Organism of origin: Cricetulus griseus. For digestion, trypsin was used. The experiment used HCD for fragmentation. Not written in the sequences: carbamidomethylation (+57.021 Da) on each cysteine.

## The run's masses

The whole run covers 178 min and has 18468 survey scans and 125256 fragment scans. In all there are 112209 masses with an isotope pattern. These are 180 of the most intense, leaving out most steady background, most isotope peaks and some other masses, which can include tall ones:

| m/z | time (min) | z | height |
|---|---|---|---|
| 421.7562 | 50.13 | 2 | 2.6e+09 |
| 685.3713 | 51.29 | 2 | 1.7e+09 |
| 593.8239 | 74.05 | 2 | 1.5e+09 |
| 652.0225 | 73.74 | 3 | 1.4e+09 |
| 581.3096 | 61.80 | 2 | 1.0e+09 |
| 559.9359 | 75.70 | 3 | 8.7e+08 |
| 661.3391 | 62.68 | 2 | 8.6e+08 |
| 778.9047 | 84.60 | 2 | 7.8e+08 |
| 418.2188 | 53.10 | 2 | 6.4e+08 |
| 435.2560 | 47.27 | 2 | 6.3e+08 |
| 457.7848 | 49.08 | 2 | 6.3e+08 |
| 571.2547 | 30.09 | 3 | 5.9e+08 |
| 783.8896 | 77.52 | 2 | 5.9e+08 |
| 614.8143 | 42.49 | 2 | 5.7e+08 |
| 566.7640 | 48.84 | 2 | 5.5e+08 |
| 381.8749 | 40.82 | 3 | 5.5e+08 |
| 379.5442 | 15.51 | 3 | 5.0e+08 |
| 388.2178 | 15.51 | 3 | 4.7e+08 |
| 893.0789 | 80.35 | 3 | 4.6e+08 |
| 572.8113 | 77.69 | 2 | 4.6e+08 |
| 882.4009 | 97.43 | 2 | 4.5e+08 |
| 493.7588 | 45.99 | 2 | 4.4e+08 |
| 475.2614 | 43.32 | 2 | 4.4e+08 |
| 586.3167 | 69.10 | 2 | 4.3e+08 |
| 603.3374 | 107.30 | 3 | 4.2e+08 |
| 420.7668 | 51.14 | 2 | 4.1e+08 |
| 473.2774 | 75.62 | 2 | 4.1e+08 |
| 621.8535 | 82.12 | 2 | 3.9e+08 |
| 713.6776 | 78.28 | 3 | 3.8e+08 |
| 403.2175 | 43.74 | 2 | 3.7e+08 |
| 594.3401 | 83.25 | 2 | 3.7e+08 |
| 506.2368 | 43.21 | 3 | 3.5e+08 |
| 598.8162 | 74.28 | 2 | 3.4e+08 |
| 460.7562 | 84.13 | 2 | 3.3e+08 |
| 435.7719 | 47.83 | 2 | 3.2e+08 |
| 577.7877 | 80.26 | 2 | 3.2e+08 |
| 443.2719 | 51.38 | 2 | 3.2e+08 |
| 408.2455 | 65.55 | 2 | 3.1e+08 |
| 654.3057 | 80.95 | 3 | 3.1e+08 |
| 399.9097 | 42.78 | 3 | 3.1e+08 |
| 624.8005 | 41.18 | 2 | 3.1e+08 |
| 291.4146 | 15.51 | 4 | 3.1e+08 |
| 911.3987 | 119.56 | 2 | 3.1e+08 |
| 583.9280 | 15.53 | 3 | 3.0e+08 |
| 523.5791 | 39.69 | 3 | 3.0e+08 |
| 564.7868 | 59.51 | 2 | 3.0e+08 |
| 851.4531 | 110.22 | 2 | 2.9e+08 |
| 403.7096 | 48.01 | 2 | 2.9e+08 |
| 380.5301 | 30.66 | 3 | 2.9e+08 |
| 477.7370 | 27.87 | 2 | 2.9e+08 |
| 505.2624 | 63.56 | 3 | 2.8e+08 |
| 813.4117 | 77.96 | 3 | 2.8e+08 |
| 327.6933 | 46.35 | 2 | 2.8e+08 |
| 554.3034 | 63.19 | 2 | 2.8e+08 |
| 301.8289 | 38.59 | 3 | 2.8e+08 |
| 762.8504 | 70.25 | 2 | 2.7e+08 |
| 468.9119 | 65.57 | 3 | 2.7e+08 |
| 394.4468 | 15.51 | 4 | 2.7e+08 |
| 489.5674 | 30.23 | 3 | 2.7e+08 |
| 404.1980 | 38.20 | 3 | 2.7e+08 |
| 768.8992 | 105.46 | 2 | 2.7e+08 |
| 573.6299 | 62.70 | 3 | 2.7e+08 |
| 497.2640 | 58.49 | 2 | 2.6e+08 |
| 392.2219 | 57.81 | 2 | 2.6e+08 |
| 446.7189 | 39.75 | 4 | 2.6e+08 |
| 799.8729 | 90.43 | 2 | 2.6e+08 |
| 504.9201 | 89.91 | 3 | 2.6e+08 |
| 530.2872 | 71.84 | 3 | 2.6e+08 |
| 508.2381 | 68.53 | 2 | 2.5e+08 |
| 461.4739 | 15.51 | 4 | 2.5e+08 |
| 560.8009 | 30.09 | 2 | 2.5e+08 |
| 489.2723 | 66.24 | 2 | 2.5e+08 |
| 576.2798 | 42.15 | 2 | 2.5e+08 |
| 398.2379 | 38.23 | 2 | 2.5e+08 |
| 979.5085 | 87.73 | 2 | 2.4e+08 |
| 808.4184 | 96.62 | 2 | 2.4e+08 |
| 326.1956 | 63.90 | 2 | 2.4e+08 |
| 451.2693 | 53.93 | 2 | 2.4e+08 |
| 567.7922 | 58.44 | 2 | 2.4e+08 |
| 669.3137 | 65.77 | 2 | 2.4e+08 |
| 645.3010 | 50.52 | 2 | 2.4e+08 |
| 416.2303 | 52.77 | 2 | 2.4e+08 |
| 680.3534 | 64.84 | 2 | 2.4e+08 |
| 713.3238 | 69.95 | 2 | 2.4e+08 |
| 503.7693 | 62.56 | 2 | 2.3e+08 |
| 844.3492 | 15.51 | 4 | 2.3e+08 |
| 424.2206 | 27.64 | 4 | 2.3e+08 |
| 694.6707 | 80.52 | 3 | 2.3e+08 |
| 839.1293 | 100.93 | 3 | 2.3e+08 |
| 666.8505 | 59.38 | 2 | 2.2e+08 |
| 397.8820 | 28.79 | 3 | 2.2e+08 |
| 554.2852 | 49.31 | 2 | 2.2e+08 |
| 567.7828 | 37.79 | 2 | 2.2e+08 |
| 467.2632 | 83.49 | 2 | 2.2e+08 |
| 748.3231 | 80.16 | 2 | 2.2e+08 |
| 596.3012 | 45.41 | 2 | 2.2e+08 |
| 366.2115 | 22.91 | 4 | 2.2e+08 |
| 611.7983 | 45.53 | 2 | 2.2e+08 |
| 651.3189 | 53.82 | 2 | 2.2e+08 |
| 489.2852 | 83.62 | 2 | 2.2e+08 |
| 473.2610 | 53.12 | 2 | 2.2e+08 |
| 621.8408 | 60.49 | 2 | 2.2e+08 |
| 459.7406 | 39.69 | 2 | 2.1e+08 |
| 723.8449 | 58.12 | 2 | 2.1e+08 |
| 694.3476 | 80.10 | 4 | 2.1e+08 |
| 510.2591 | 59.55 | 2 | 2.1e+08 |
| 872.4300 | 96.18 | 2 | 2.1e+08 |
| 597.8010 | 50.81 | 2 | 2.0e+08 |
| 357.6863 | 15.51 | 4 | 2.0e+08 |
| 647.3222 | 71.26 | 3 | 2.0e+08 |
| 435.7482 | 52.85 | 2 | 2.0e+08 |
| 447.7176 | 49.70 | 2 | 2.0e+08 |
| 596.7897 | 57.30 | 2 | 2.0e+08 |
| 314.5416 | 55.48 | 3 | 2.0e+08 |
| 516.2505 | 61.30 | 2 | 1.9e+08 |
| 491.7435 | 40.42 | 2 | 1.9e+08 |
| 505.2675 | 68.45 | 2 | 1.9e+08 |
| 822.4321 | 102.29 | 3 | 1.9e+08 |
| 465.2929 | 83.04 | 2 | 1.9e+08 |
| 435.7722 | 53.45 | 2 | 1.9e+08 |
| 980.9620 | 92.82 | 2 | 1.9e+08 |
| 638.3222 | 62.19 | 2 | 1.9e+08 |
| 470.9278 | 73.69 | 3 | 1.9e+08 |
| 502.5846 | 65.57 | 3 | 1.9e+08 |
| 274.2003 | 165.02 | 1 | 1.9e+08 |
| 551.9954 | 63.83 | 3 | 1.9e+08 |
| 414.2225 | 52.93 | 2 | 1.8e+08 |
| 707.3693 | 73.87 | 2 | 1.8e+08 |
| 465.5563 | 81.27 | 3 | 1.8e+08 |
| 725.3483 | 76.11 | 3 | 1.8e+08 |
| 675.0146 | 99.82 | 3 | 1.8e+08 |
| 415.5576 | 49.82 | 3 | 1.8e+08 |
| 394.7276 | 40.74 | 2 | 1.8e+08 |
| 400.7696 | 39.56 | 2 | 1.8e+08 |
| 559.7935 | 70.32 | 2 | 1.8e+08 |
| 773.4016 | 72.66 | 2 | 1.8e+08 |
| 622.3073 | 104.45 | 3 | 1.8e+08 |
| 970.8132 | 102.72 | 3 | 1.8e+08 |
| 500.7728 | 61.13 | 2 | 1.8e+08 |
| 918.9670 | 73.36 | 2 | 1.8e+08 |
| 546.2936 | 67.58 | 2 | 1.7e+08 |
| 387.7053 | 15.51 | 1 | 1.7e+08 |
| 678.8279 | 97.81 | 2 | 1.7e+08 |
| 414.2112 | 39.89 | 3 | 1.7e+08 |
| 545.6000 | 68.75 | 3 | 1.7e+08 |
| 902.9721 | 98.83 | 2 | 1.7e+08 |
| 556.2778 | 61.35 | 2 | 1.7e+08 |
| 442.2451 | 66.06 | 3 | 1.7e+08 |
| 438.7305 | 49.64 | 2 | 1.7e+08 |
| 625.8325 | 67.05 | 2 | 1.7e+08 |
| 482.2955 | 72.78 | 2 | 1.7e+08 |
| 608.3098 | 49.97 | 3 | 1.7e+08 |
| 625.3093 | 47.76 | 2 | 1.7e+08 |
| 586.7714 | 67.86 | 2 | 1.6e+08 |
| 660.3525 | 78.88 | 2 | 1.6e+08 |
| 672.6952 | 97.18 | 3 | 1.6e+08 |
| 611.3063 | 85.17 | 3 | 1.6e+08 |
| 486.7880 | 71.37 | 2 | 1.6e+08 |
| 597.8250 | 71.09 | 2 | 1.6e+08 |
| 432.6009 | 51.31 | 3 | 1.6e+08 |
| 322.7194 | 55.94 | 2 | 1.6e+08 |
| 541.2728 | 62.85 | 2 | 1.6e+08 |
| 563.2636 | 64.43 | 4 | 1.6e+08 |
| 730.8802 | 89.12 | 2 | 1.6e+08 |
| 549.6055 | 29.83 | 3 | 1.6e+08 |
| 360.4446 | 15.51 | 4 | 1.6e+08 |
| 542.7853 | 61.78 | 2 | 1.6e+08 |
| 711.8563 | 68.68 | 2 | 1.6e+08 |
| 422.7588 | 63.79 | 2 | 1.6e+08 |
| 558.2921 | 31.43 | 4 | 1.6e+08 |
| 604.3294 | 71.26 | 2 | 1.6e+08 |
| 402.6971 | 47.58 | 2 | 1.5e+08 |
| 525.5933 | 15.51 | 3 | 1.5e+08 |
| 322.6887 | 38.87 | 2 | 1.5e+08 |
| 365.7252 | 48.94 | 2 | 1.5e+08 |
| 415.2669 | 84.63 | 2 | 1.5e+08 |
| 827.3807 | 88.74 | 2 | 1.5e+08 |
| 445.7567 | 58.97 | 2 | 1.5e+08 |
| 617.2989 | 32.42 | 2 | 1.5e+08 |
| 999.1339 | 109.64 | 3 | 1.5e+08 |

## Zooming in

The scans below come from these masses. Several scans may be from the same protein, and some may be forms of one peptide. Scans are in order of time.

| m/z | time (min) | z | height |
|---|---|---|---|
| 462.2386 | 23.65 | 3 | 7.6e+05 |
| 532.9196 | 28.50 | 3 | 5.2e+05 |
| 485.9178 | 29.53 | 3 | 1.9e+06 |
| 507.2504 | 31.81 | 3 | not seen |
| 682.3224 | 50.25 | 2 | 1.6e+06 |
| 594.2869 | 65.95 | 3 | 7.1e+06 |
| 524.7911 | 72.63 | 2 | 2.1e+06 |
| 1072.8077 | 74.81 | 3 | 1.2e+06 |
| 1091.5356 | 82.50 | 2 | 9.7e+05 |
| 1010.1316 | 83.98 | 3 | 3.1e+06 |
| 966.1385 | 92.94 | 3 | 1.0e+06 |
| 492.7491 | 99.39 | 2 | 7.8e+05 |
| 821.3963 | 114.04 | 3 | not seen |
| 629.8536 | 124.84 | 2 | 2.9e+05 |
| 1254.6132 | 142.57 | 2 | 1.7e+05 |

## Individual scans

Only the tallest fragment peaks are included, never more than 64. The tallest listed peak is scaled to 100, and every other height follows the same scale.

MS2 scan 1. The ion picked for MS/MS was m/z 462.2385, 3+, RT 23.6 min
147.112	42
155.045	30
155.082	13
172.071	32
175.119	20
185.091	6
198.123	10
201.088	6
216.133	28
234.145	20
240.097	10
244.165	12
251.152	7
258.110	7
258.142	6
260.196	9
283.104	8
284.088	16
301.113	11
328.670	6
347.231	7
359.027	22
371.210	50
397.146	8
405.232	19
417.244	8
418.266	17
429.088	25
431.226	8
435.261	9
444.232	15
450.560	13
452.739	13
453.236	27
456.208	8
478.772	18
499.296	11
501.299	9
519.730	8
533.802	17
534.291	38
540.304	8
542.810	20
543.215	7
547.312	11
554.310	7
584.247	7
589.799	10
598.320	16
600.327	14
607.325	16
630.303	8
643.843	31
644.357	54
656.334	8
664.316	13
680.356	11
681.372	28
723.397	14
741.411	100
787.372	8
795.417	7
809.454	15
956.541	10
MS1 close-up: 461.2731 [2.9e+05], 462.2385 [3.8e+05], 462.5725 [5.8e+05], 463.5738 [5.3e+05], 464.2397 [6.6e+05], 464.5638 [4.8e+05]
Matches:
1. GNEQSKPPEALSK [99%]
Peak assignments:
  147.112 y1
  155.045 b2-NH3
  172.071 b2
  201.088 internal EA
  216.133 y2-H2O
  234.145 y2
  240.097 internal EQ-H2O
  258.110 internal EQ
  283.104 b3-H2O
  284.088 b3-NH3
  301.113 b3
  347.231 y3
  371.210 y7 2+
  418.266 y4
  435.261 y8 2+
  478.772 y9 2+
  533.802 y10-H2O 2+
  534.291 y10-NH3 2+
  542.810 y10 2+
  547.312 y5
  598.320 y11-H2O 2+
  607.325 y11 2+
  644.357 y6
  723.397 y7-H2O
  741.411 y7
  956.541 y9

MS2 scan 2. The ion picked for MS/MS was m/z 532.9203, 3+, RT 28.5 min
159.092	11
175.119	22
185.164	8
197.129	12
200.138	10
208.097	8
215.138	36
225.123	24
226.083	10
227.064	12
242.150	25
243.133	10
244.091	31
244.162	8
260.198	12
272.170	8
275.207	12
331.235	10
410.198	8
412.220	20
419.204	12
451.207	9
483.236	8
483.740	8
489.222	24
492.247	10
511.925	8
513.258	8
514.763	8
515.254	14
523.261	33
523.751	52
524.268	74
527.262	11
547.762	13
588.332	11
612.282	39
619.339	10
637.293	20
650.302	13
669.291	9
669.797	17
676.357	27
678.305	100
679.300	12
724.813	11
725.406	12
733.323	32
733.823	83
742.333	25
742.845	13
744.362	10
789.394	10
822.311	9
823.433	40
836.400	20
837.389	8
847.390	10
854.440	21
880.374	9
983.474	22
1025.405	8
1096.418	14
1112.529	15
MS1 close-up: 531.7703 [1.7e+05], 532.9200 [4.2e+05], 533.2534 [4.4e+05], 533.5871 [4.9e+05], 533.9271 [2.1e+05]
Matches:
1. LQDQEEEHQEALK [99%]
Peak assignments:
  225.123 b2-NH3
  242.150 b2
  244.091 internal QD
  260.198 y2
  331.235 y3
  419.204 y7-NH3 2+
  483.236 y8-H2O 2+
  483.740 y8-H2O 2+ M+1
  492.247 y8 2+
  547.762 y9-H2O 2+
  588.332 y5
  612.282 y10-NH3 2+
  669.291 b11 2+
  669.797 y11-NH3 2+
  678.305 y11 2+
  725.406 y6
  733.323 y12-H2O 2+
  733.823 y12-NH3 2+
  742.333 y12 2+
  854.440 y7
  983.474 y8
  1112.529 y9

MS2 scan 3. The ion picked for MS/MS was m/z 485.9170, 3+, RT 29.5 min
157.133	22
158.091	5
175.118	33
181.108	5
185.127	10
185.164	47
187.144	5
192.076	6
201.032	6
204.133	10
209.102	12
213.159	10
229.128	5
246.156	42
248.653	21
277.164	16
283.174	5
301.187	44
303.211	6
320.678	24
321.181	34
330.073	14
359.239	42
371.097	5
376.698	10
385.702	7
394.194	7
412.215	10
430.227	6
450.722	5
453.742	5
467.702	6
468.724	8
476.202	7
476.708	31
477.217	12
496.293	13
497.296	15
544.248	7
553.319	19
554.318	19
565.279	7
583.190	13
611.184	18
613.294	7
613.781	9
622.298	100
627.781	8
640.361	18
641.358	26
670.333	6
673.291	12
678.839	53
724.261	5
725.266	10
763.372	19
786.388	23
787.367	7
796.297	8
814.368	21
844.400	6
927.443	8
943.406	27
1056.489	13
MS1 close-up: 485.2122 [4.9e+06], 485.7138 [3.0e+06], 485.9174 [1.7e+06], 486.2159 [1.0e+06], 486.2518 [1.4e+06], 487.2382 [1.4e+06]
Matches:
1. VLNERPTTDEPGK [99%]
Peak assignments:
  185.164 a2
  204.133 y2
  213.159 b2
  283.174 y3-H2O
  301.187 y3
  412.215 y4-H2O
  430.227 y4
  565.279 y10 2+
  613.294 y11-H2O 2+
  613.781 y11-NH3 2+
  622.298 y11 2+
  670.333 y12-NH3 2+
  678.839 y12 2+
  844.400 y8

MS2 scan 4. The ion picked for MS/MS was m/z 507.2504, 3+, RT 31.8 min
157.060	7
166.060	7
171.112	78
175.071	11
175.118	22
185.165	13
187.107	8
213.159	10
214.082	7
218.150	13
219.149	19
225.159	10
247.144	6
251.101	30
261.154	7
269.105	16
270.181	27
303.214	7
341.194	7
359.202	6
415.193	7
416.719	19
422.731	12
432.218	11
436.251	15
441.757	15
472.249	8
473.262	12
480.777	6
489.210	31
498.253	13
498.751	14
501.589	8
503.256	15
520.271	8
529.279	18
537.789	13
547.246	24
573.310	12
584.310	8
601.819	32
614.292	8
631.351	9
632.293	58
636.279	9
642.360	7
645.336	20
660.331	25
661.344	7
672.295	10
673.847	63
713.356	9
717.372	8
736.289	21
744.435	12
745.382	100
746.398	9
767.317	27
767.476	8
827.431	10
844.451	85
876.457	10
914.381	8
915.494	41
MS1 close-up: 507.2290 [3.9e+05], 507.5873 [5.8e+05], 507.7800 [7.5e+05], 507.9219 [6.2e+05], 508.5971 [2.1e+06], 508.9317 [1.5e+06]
Matches:
1. SRPKDEFLDQER [90%]
Peak assignments:
  175.118 y1
  341.194 b3
  415.193 y3-NH3
  432.218 y3
  547.246 y4
  584.310 b5
  660.331 y5
  713.356 b6
Probably co-isolated: VAVLENQNK, charge 2, m/z 507.78; its peaks: b2 171.112, y2 261.154, b3 270.181, y4 503.256, y6 745.382, y7 844.451

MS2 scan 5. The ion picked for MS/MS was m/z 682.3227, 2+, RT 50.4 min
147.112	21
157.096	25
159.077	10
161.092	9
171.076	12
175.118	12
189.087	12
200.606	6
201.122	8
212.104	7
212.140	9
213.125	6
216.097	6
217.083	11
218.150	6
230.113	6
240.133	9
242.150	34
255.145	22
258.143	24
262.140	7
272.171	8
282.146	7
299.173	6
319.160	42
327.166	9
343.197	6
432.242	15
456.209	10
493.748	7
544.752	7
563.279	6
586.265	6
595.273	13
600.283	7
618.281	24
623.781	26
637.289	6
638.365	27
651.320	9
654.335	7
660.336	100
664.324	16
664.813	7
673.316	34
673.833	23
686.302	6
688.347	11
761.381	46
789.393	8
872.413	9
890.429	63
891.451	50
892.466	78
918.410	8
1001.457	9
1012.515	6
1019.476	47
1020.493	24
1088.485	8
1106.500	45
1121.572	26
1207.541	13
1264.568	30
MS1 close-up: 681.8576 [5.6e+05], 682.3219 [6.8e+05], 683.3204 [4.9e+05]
Matches:
1. VGTSEETPMIGDK [99%]
Peak assignments:
  147.112 y1
  157.096 b2
  159.077 internal GT
  161.092 internal TS-CO
  171.076 internal TS-H2O
  189.087 internal TS
  217.083 internal SE
  240.133 b3-H2O
  258.143 b3
  262.140 y2
  319.160 y3
  327.166 b4-H2O
  432.242 y4
  456.209 b5-H2O
  544.752 y10-H2O 2+
  563.279 y5
  595.273 y11-H2O 2+
  623.781 y12-H2O 2+
  660.336 y6
  673.316 parent-H2O 2+
  686.302 b7-H2O
  761.381 y7
  872.413 y8-H2O
  890.429 y8
  1001.457 y9-H2O
  1019.476 y9
  1088.485 y10-H2O
  1106.500 y10
  1207.541 y11
  1264.568 y12

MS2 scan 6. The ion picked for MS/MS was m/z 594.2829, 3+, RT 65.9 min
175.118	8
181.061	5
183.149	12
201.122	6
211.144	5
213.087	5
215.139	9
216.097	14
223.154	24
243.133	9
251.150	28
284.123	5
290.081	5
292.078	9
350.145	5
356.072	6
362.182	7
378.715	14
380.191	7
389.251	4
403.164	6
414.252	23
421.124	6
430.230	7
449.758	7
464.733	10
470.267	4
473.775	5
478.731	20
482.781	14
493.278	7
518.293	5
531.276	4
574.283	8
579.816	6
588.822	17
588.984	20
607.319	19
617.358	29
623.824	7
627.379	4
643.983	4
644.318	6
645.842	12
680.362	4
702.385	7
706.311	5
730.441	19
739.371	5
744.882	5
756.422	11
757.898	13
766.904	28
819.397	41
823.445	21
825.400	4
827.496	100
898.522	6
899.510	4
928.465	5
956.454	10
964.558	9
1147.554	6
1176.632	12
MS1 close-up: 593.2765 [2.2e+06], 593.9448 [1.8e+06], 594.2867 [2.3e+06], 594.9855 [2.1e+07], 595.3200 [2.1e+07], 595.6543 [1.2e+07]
Matches:
1. MCEIVFEDPKTPGEK isolated at M+1 [85%]
Peak assignments:
  292.078 b2
  378.715 y7 2+
  421.124 b3
  430.230 y4
  531.276 y5
  574.283 y10 2+
  623.824 y11 2+
  680.362 y12 2+
  744.882 y13 2+
  756.422 y7
  1147.554 y10
Probably co-isolated: HLEINPDHPIVETLR, charge 3, m/z 594.99; its peaks: y1 175.118, b2 251.150, b3 380.191, y3 389.251, b4 493.278, y4 518.293, b5 607.319, y5 617.358, y6 730.441, b7 819.397, y7 827.496, b8 956.454, y8 964.558, y10 1176.632

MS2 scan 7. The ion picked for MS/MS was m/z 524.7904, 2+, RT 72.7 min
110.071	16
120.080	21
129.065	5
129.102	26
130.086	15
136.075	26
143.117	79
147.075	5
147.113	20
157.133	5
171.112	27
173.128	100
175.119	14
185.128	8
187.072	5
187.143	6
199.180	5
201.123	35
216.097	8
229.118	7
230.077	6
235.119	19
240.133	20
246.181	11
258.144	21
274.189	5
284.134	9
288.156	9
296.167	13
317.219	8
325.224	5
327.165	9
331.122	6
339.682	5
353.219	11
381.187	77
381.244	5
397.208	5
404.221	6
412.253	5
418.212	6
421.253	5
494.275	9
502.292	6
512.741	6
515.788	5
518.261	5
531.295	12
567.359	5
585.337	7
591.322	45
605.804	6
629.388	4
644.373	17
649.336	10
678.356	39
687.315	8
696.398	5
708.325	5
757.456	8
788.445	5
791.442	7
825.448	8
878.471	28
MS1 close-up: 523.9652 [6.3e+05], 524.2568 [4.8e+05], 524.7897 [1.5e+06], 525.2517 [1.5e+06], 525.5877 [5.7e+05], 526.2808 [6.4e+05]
Matches:
1. GISLSPLPHQ [99%]
Peak assignments:
  110.071 Imm-H
  129.065 y1-H2O
  143.117 a2
  147.075 y1
  171.112 b2
  173.128 internal IS-CO
  201.123 internal IS
  235.119 internal PH
  240.133 b3-H2O
  258.144 b3
  284.134 y2
  288.156 internal SLS
  296.167 y5 2+
  339.682 y6 2+
  353.219 b4-H2O
  381.187 y3
  494.275 y4
  515.788 parent-H2O 2+
  591.322 y5
  678.356 y6
  791.442 y7
  878.471 y8

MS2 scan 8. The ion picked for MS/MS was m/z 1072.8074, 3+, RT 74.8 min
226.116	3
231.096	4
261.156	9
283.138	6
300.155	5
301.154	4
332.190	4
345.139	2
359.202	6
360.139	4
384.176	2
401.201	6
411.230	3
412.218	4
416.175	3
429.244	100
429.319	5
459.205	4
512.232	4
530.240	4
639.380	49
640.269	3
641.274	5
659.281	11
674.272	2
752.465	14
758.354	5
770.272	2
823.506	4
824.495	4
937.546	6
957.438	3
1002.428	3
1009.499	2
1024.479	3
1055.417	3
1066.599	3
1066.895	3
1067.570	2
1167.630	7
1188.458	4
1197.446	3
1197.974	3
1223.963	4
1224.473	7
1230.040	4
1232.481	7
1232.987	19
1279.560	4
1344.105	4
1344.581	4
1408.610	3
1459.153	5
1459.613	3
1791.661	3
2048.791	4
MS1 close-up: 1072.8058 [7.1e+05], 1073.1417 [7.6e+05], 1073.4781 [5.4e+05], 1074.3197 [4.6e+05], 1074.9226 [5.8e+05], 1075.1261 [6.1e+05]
Matches: no reliable match

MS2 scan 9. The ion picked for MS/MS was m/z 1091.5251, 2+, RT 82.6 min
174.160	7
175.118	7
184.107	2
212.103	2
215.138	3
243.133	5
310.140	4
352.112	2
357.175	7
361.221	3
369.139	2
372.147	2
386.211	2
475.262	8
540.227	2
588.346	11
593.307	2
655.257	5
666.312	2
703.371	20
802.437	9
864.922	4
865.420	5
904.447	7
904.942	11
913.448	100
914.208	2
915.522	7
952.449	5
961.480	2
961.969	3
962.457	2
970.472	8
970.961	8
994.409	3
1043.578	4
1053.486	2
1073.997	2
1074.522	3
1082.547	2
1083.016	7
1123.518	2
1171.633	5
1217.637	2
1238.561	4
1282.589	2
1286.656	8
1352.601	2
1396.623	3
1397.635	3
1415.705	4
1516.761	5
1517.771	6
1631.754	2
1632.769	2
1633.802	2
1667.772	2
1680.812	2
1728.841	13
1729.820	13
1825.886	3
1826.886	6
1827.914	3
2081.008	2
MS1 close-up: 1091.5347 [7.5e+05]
Matches:
1. LENPPDTEDQQLVDINSVR [99%]
Peak assignments:
  175.118 y1
  184.107 internal NP-CO
  212.103 internal NP
  215.138 a2
  243.133 b2
  310.140 internal PPD
  357.175 b3
  361.221 y3
  372.147 internal DQQ
  475.262 y4
  540.227 internal PPDTE
  588.346 y5
  655.257 internal PPDTED
  666.312 b6
  703.371 y6
  802.437 y7
  864.922 y15 2+
  865.420 y15 2+ M+1
  904.447 y16-H2O 2+
  904.942 y16-NH3 2+
  913.448 y16 2+
  915.522 y8
  961.969 y17-NH3 2+
  970.472 y17 2+
  994.409 b9-NH3
  1043.578 y9
  1083.016 parent-NH3 2+
  1171.633 y10
  1286.656 y11
  1415.705 y12
  1516.761 y13
  1517.771 y13 M+1
  1728.841 y15
  1825.886 y16
  1826.886 y16 M+1

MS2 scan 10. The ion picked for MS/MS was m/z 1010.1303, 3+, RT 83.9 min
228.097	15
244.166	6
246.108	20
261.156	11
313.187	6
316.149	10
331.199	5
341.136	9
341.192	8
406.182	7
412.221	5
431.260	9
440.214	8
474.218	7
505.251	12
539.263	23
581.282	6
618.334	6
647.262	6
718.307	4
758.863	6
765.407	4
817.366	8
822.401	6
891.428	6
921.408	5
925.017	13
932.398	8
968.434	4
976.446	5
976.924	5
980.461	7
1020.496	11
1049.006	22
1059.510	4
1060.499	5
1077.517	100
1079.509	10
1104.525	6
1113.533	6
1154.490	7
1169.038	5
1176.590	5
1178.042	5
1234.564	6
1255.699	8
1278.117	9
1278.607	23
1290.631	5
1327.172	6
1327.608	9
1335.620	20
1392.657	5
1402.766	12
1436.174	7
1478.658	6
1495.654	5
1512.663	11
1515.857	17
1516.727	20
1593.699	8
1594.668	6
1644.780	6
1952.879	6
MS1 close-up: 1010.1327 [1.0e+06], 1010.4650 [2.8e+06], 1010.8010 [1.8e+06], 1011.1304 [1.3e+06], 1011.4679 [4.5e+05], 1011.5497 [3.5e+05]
Matches:
1. SASIDSNQEPFAHGAPENVPGTFEDAVNK [99%]
Peak assignments:
  228.097 b3-H2O
  246.108 b3
  261.156 y2
  316.149 internal SID
  431.260 y4
  440.214 internal PENV
  474.218 b5
  539.263 y10 2+
  581.282 internal PFAHGA
  647.262 internal PGTFED
  758.863 y14 2+
  822.401 y7
  891.428 y17 2+
  932.398 b9
  976.446 b19 2+
  980.461 y9
  1049.006 y20 2+
  1059.510 y10-H2O
  1060.499 y10-NH3
  1077.517 y10
  1104.525 y21-H2O 2+
  1113.533 y21 2+
  1169.038 b23-NH3 2+
  1176.590 y11
  1234.564 y23 2+
  1278.117 y24 2+
  1290.631 y12
  1335.620 y25 2+
  1495.654 b15-NH3
  1512.663 b15
  1516.727 y14
  1644.780 y16

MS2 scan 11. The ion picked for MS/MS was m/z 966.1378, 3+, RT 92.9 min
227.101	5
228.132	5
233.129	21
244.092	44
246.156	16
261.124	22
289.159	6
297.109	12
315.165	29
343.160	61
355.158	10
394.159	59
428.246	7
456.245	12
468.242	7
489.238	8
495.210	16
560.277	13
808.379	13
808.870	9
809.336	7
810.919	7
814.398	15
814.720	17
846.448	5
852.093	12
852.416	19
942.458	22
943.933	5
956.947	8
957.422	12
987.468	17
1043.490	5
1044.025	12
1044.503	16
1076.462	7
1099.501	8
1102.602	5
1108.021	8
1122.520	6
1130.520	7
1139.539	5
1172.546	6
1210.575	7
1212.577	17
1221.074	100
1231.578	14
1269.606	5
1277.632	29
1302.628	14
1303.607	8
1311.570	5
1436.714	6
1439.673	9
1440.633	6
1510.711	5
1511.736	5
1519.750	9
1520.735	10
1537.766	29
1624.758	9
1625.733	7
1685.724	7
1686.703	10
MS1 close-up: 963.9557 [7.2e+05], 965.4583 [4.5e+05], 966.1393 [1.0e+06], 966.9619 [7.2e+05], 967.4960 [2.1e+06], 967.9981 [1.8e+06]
Matches:
1. DAGVLPEQISYVNAHATSTPLGDAAENR [99%]
Peak assignments:
  227.101 internal PE
  228.132 internal AGV
  244.092 b3
  289.159 y2
  315.165 a4
  343.160 b4
  355.158 internal PEQ
  428.246 a5
  456.245 b5
  468.242 internal LPEQ
  489.238 y4
  560.277 y5
  942.458 y9
  943.933 y18 2+
  987.468 y19 2+
  1043.490 y10
  1044.025 y20 2+
  1099.501 y21-NH3 2+
  1108.021 y21 2+
  1130.520 y11
  1172.546 y22 2+
  1212.577 y23-NH3 2+
  1221.074 y23 2+
  1231.578 y12
  1277.632 y24 2+
  1302.628 y13
  1439.673 y14
  1510.711 y15
  1624.758 y16

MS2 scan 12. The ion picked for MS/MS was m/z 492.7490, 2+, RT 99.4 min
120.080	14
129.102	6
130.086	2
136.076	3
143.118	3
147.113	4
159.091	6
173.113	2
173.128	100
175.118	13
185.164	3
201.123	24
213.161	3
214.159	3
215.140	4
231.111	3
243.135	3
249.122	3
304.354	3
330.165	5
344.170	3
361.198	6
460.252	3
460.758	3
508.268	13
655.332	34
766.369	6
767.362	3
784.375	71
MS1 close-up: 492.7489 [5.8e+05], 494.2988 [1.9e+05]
Matches:
1. SLEFFWR [99%]
Peak assignments:
  120.080 Imm-F
  159.091 Imm-W
  173.128 a2
  175.118 y1
  201.123 b2
  215.140 internal LE-CO
  243.135 internal LE
  330.165 b3
  344.170 y2-NH3
  361.198 y2
  508.268 y3
  655.332 y4
  766.369 y5-H2O
  784.375 y5

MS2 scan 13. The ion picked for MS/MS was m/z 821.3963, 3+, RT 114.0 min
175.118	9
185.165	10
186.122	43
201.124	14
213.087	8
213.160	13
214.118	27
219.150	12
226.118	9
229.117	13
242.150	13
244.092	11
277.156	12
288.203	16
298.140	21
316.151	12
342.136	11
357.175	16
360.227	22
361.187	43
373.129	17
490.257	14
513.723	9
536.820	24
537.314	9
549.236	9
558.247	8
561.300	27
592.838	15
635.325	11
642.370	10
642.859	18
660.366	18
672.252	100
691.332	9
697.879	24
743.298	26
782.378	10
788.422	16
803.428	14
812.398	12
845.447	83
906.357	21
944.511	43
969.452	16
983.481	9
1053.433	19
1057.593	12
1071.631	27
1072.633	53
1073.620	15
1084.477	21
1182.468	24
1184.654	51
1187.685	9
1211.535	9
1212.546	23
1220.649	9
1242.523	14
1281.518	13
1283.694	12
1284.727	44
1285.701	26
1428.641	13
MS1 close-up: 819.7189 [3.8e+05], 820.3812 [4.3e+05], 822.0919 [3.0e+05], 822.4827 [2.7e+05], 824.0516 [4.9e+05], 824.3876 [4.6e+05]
Matches:
1. QSPEDGVGNAASEYLVGQVADSLR [90%]
Peak assignments:
  175.118 y1
  214.118 internal GVG
  288.203 y2
  298.140 internal DSL-H2O
  316.151 internal DSL
  490.257 y4
  561.300 y5
  642.370 y6-H2O
  660.366 y6
  788.422 y7
  845.447 y8
  944.511 y9
  1057.593 y10
  1220.649 y11
  1242.523 b13

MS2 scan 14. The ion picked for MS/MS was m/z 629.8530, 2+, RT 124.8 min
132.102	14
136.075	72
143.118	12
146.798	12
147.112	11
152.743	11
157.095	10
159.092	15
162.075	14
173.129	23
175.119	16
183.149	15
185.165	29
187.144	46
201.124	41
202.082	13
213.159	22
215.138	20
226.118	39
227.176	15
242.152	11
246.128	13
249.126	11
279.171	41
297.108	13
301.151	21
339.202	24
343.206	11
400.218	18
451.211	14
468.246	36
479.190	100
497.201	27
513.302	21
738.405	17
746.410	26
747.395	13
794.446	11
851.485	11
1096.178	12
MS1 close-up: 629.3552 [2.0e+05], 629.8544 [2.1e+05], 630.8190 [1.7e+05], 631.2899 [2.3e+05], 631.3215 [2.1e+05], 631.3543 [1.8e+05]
Matches:
1. IVSNVPQLEFL [99%]
Peak assignments:
  132.102 y1
  185.165 a2
  213.159 b2
  279.171 y2
  301.151 internal VSN
  339.202 internal PQL
  400.218 internal VSNV
  468.246 internal PQLE
  513.302 b5
  738.405 b7
  746.410 y6
  851.485 b8

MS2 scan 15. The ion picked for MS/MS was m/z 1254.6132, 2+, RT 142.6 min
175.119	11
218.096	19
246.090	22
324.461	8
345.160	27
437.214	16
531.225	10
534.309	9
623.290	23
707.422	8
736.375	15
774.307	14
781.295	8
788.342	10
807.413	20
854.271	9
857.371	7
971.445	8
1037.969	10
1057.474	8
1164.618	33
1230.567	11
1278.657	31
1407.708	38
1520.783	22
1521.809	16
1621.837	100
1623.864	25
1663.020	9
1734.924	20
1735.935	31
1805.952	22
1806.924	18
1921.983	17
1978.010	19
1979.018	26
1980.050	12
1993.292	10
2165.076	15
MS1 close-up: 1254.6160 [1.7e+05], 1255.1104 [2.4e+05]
Matches:
1. NMVDAGDAITIENPFLALWFDR [99%]
Peak assignments:
  175.119 y1
  218.096 a2
  246.090 b2
  345.160 b3
  437.214 y3
  531.225 b5
  623.290 y4
  736.375 y5
  774.307 b8
  807.413 y6
  1164.618 y9
  1230.567 b12
  1278.657 y10
  1407.708 y11
  1520.783 y12
  1621.837 y13
  1734.924 y14
  1735.935 y14 M+1
  1805.952 y15
  1978.010 y17
  1979.018 y17 M+1

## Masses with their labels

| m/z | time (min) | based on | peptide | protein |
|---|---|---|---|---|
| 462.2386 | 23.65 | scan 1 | GNEQSKPPEALSK | Nsrp1 |
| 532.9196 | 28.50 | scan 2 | LQDQEEEHQEALK | Spag5 |
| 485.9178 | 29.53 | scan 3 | VLNERPTTDEPGK | Slk |
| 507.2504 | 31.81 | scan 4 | SRPKDEFLDQER | Nsrp1 |
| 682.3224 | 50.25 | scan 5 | VGTSEETPMIGDK | Fkbp5 |
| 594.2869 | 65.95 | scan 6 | MCEIVFEDPKTPGEK isolated at M+1 | EPRS1 |
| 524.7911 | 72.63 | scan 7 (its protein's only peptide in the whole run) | GISLSPLPHQ | Mrpl52 (rests on one peptide) |
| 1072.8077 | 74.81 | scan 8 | unassigned | - |
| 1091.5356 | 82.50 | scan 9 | LENPPDTEDQQLVDINSVR | Slk |
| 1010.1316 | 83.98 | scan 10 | SASIDSNQEPFAHGAPENVPGTFEDAVNK | Me2 |
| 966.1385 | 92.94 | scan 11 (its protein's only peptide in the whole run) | DAGVLPEQISYVNAHATSTPLGDAAENR | Oxsm (rests on one peptide) |
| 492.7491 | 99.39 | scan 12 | SLEFFWR | Man2a1 |
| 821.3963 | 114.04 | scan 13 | QSPEDGVGNAASEYLVGQVADSLR | Rbm34 |
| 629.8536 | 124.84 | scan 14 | IVSNVPQLEFL | Alpha-tectorin (A0A9J7FTD6) |
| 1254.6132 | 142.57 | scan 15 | NMVDAGDAITIENPFLALWFDR | Man2a1 |

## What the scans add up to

- Scans 1 and 4: 2 peptides of Nuclear speckle splicing regulatory protein 1 (Nsrp1, A0A9J7GC38). These scans cover residues 442-453 and 491-503 of its 539 residues.
- Scans 3 and 9: 2 peptides of non-specific serine/threonine protein kinase (Slk, A0A8C2M6Q7). These scans cover residues 380-392 and 430-448 of its 1238 residues.
- Scans 12 and 15: 2 peptides of Alpha-mannosidase (Man2a1, A0A8C2LPL6). These scans cover residues 326-332 and 750-771 of its 1147 residues.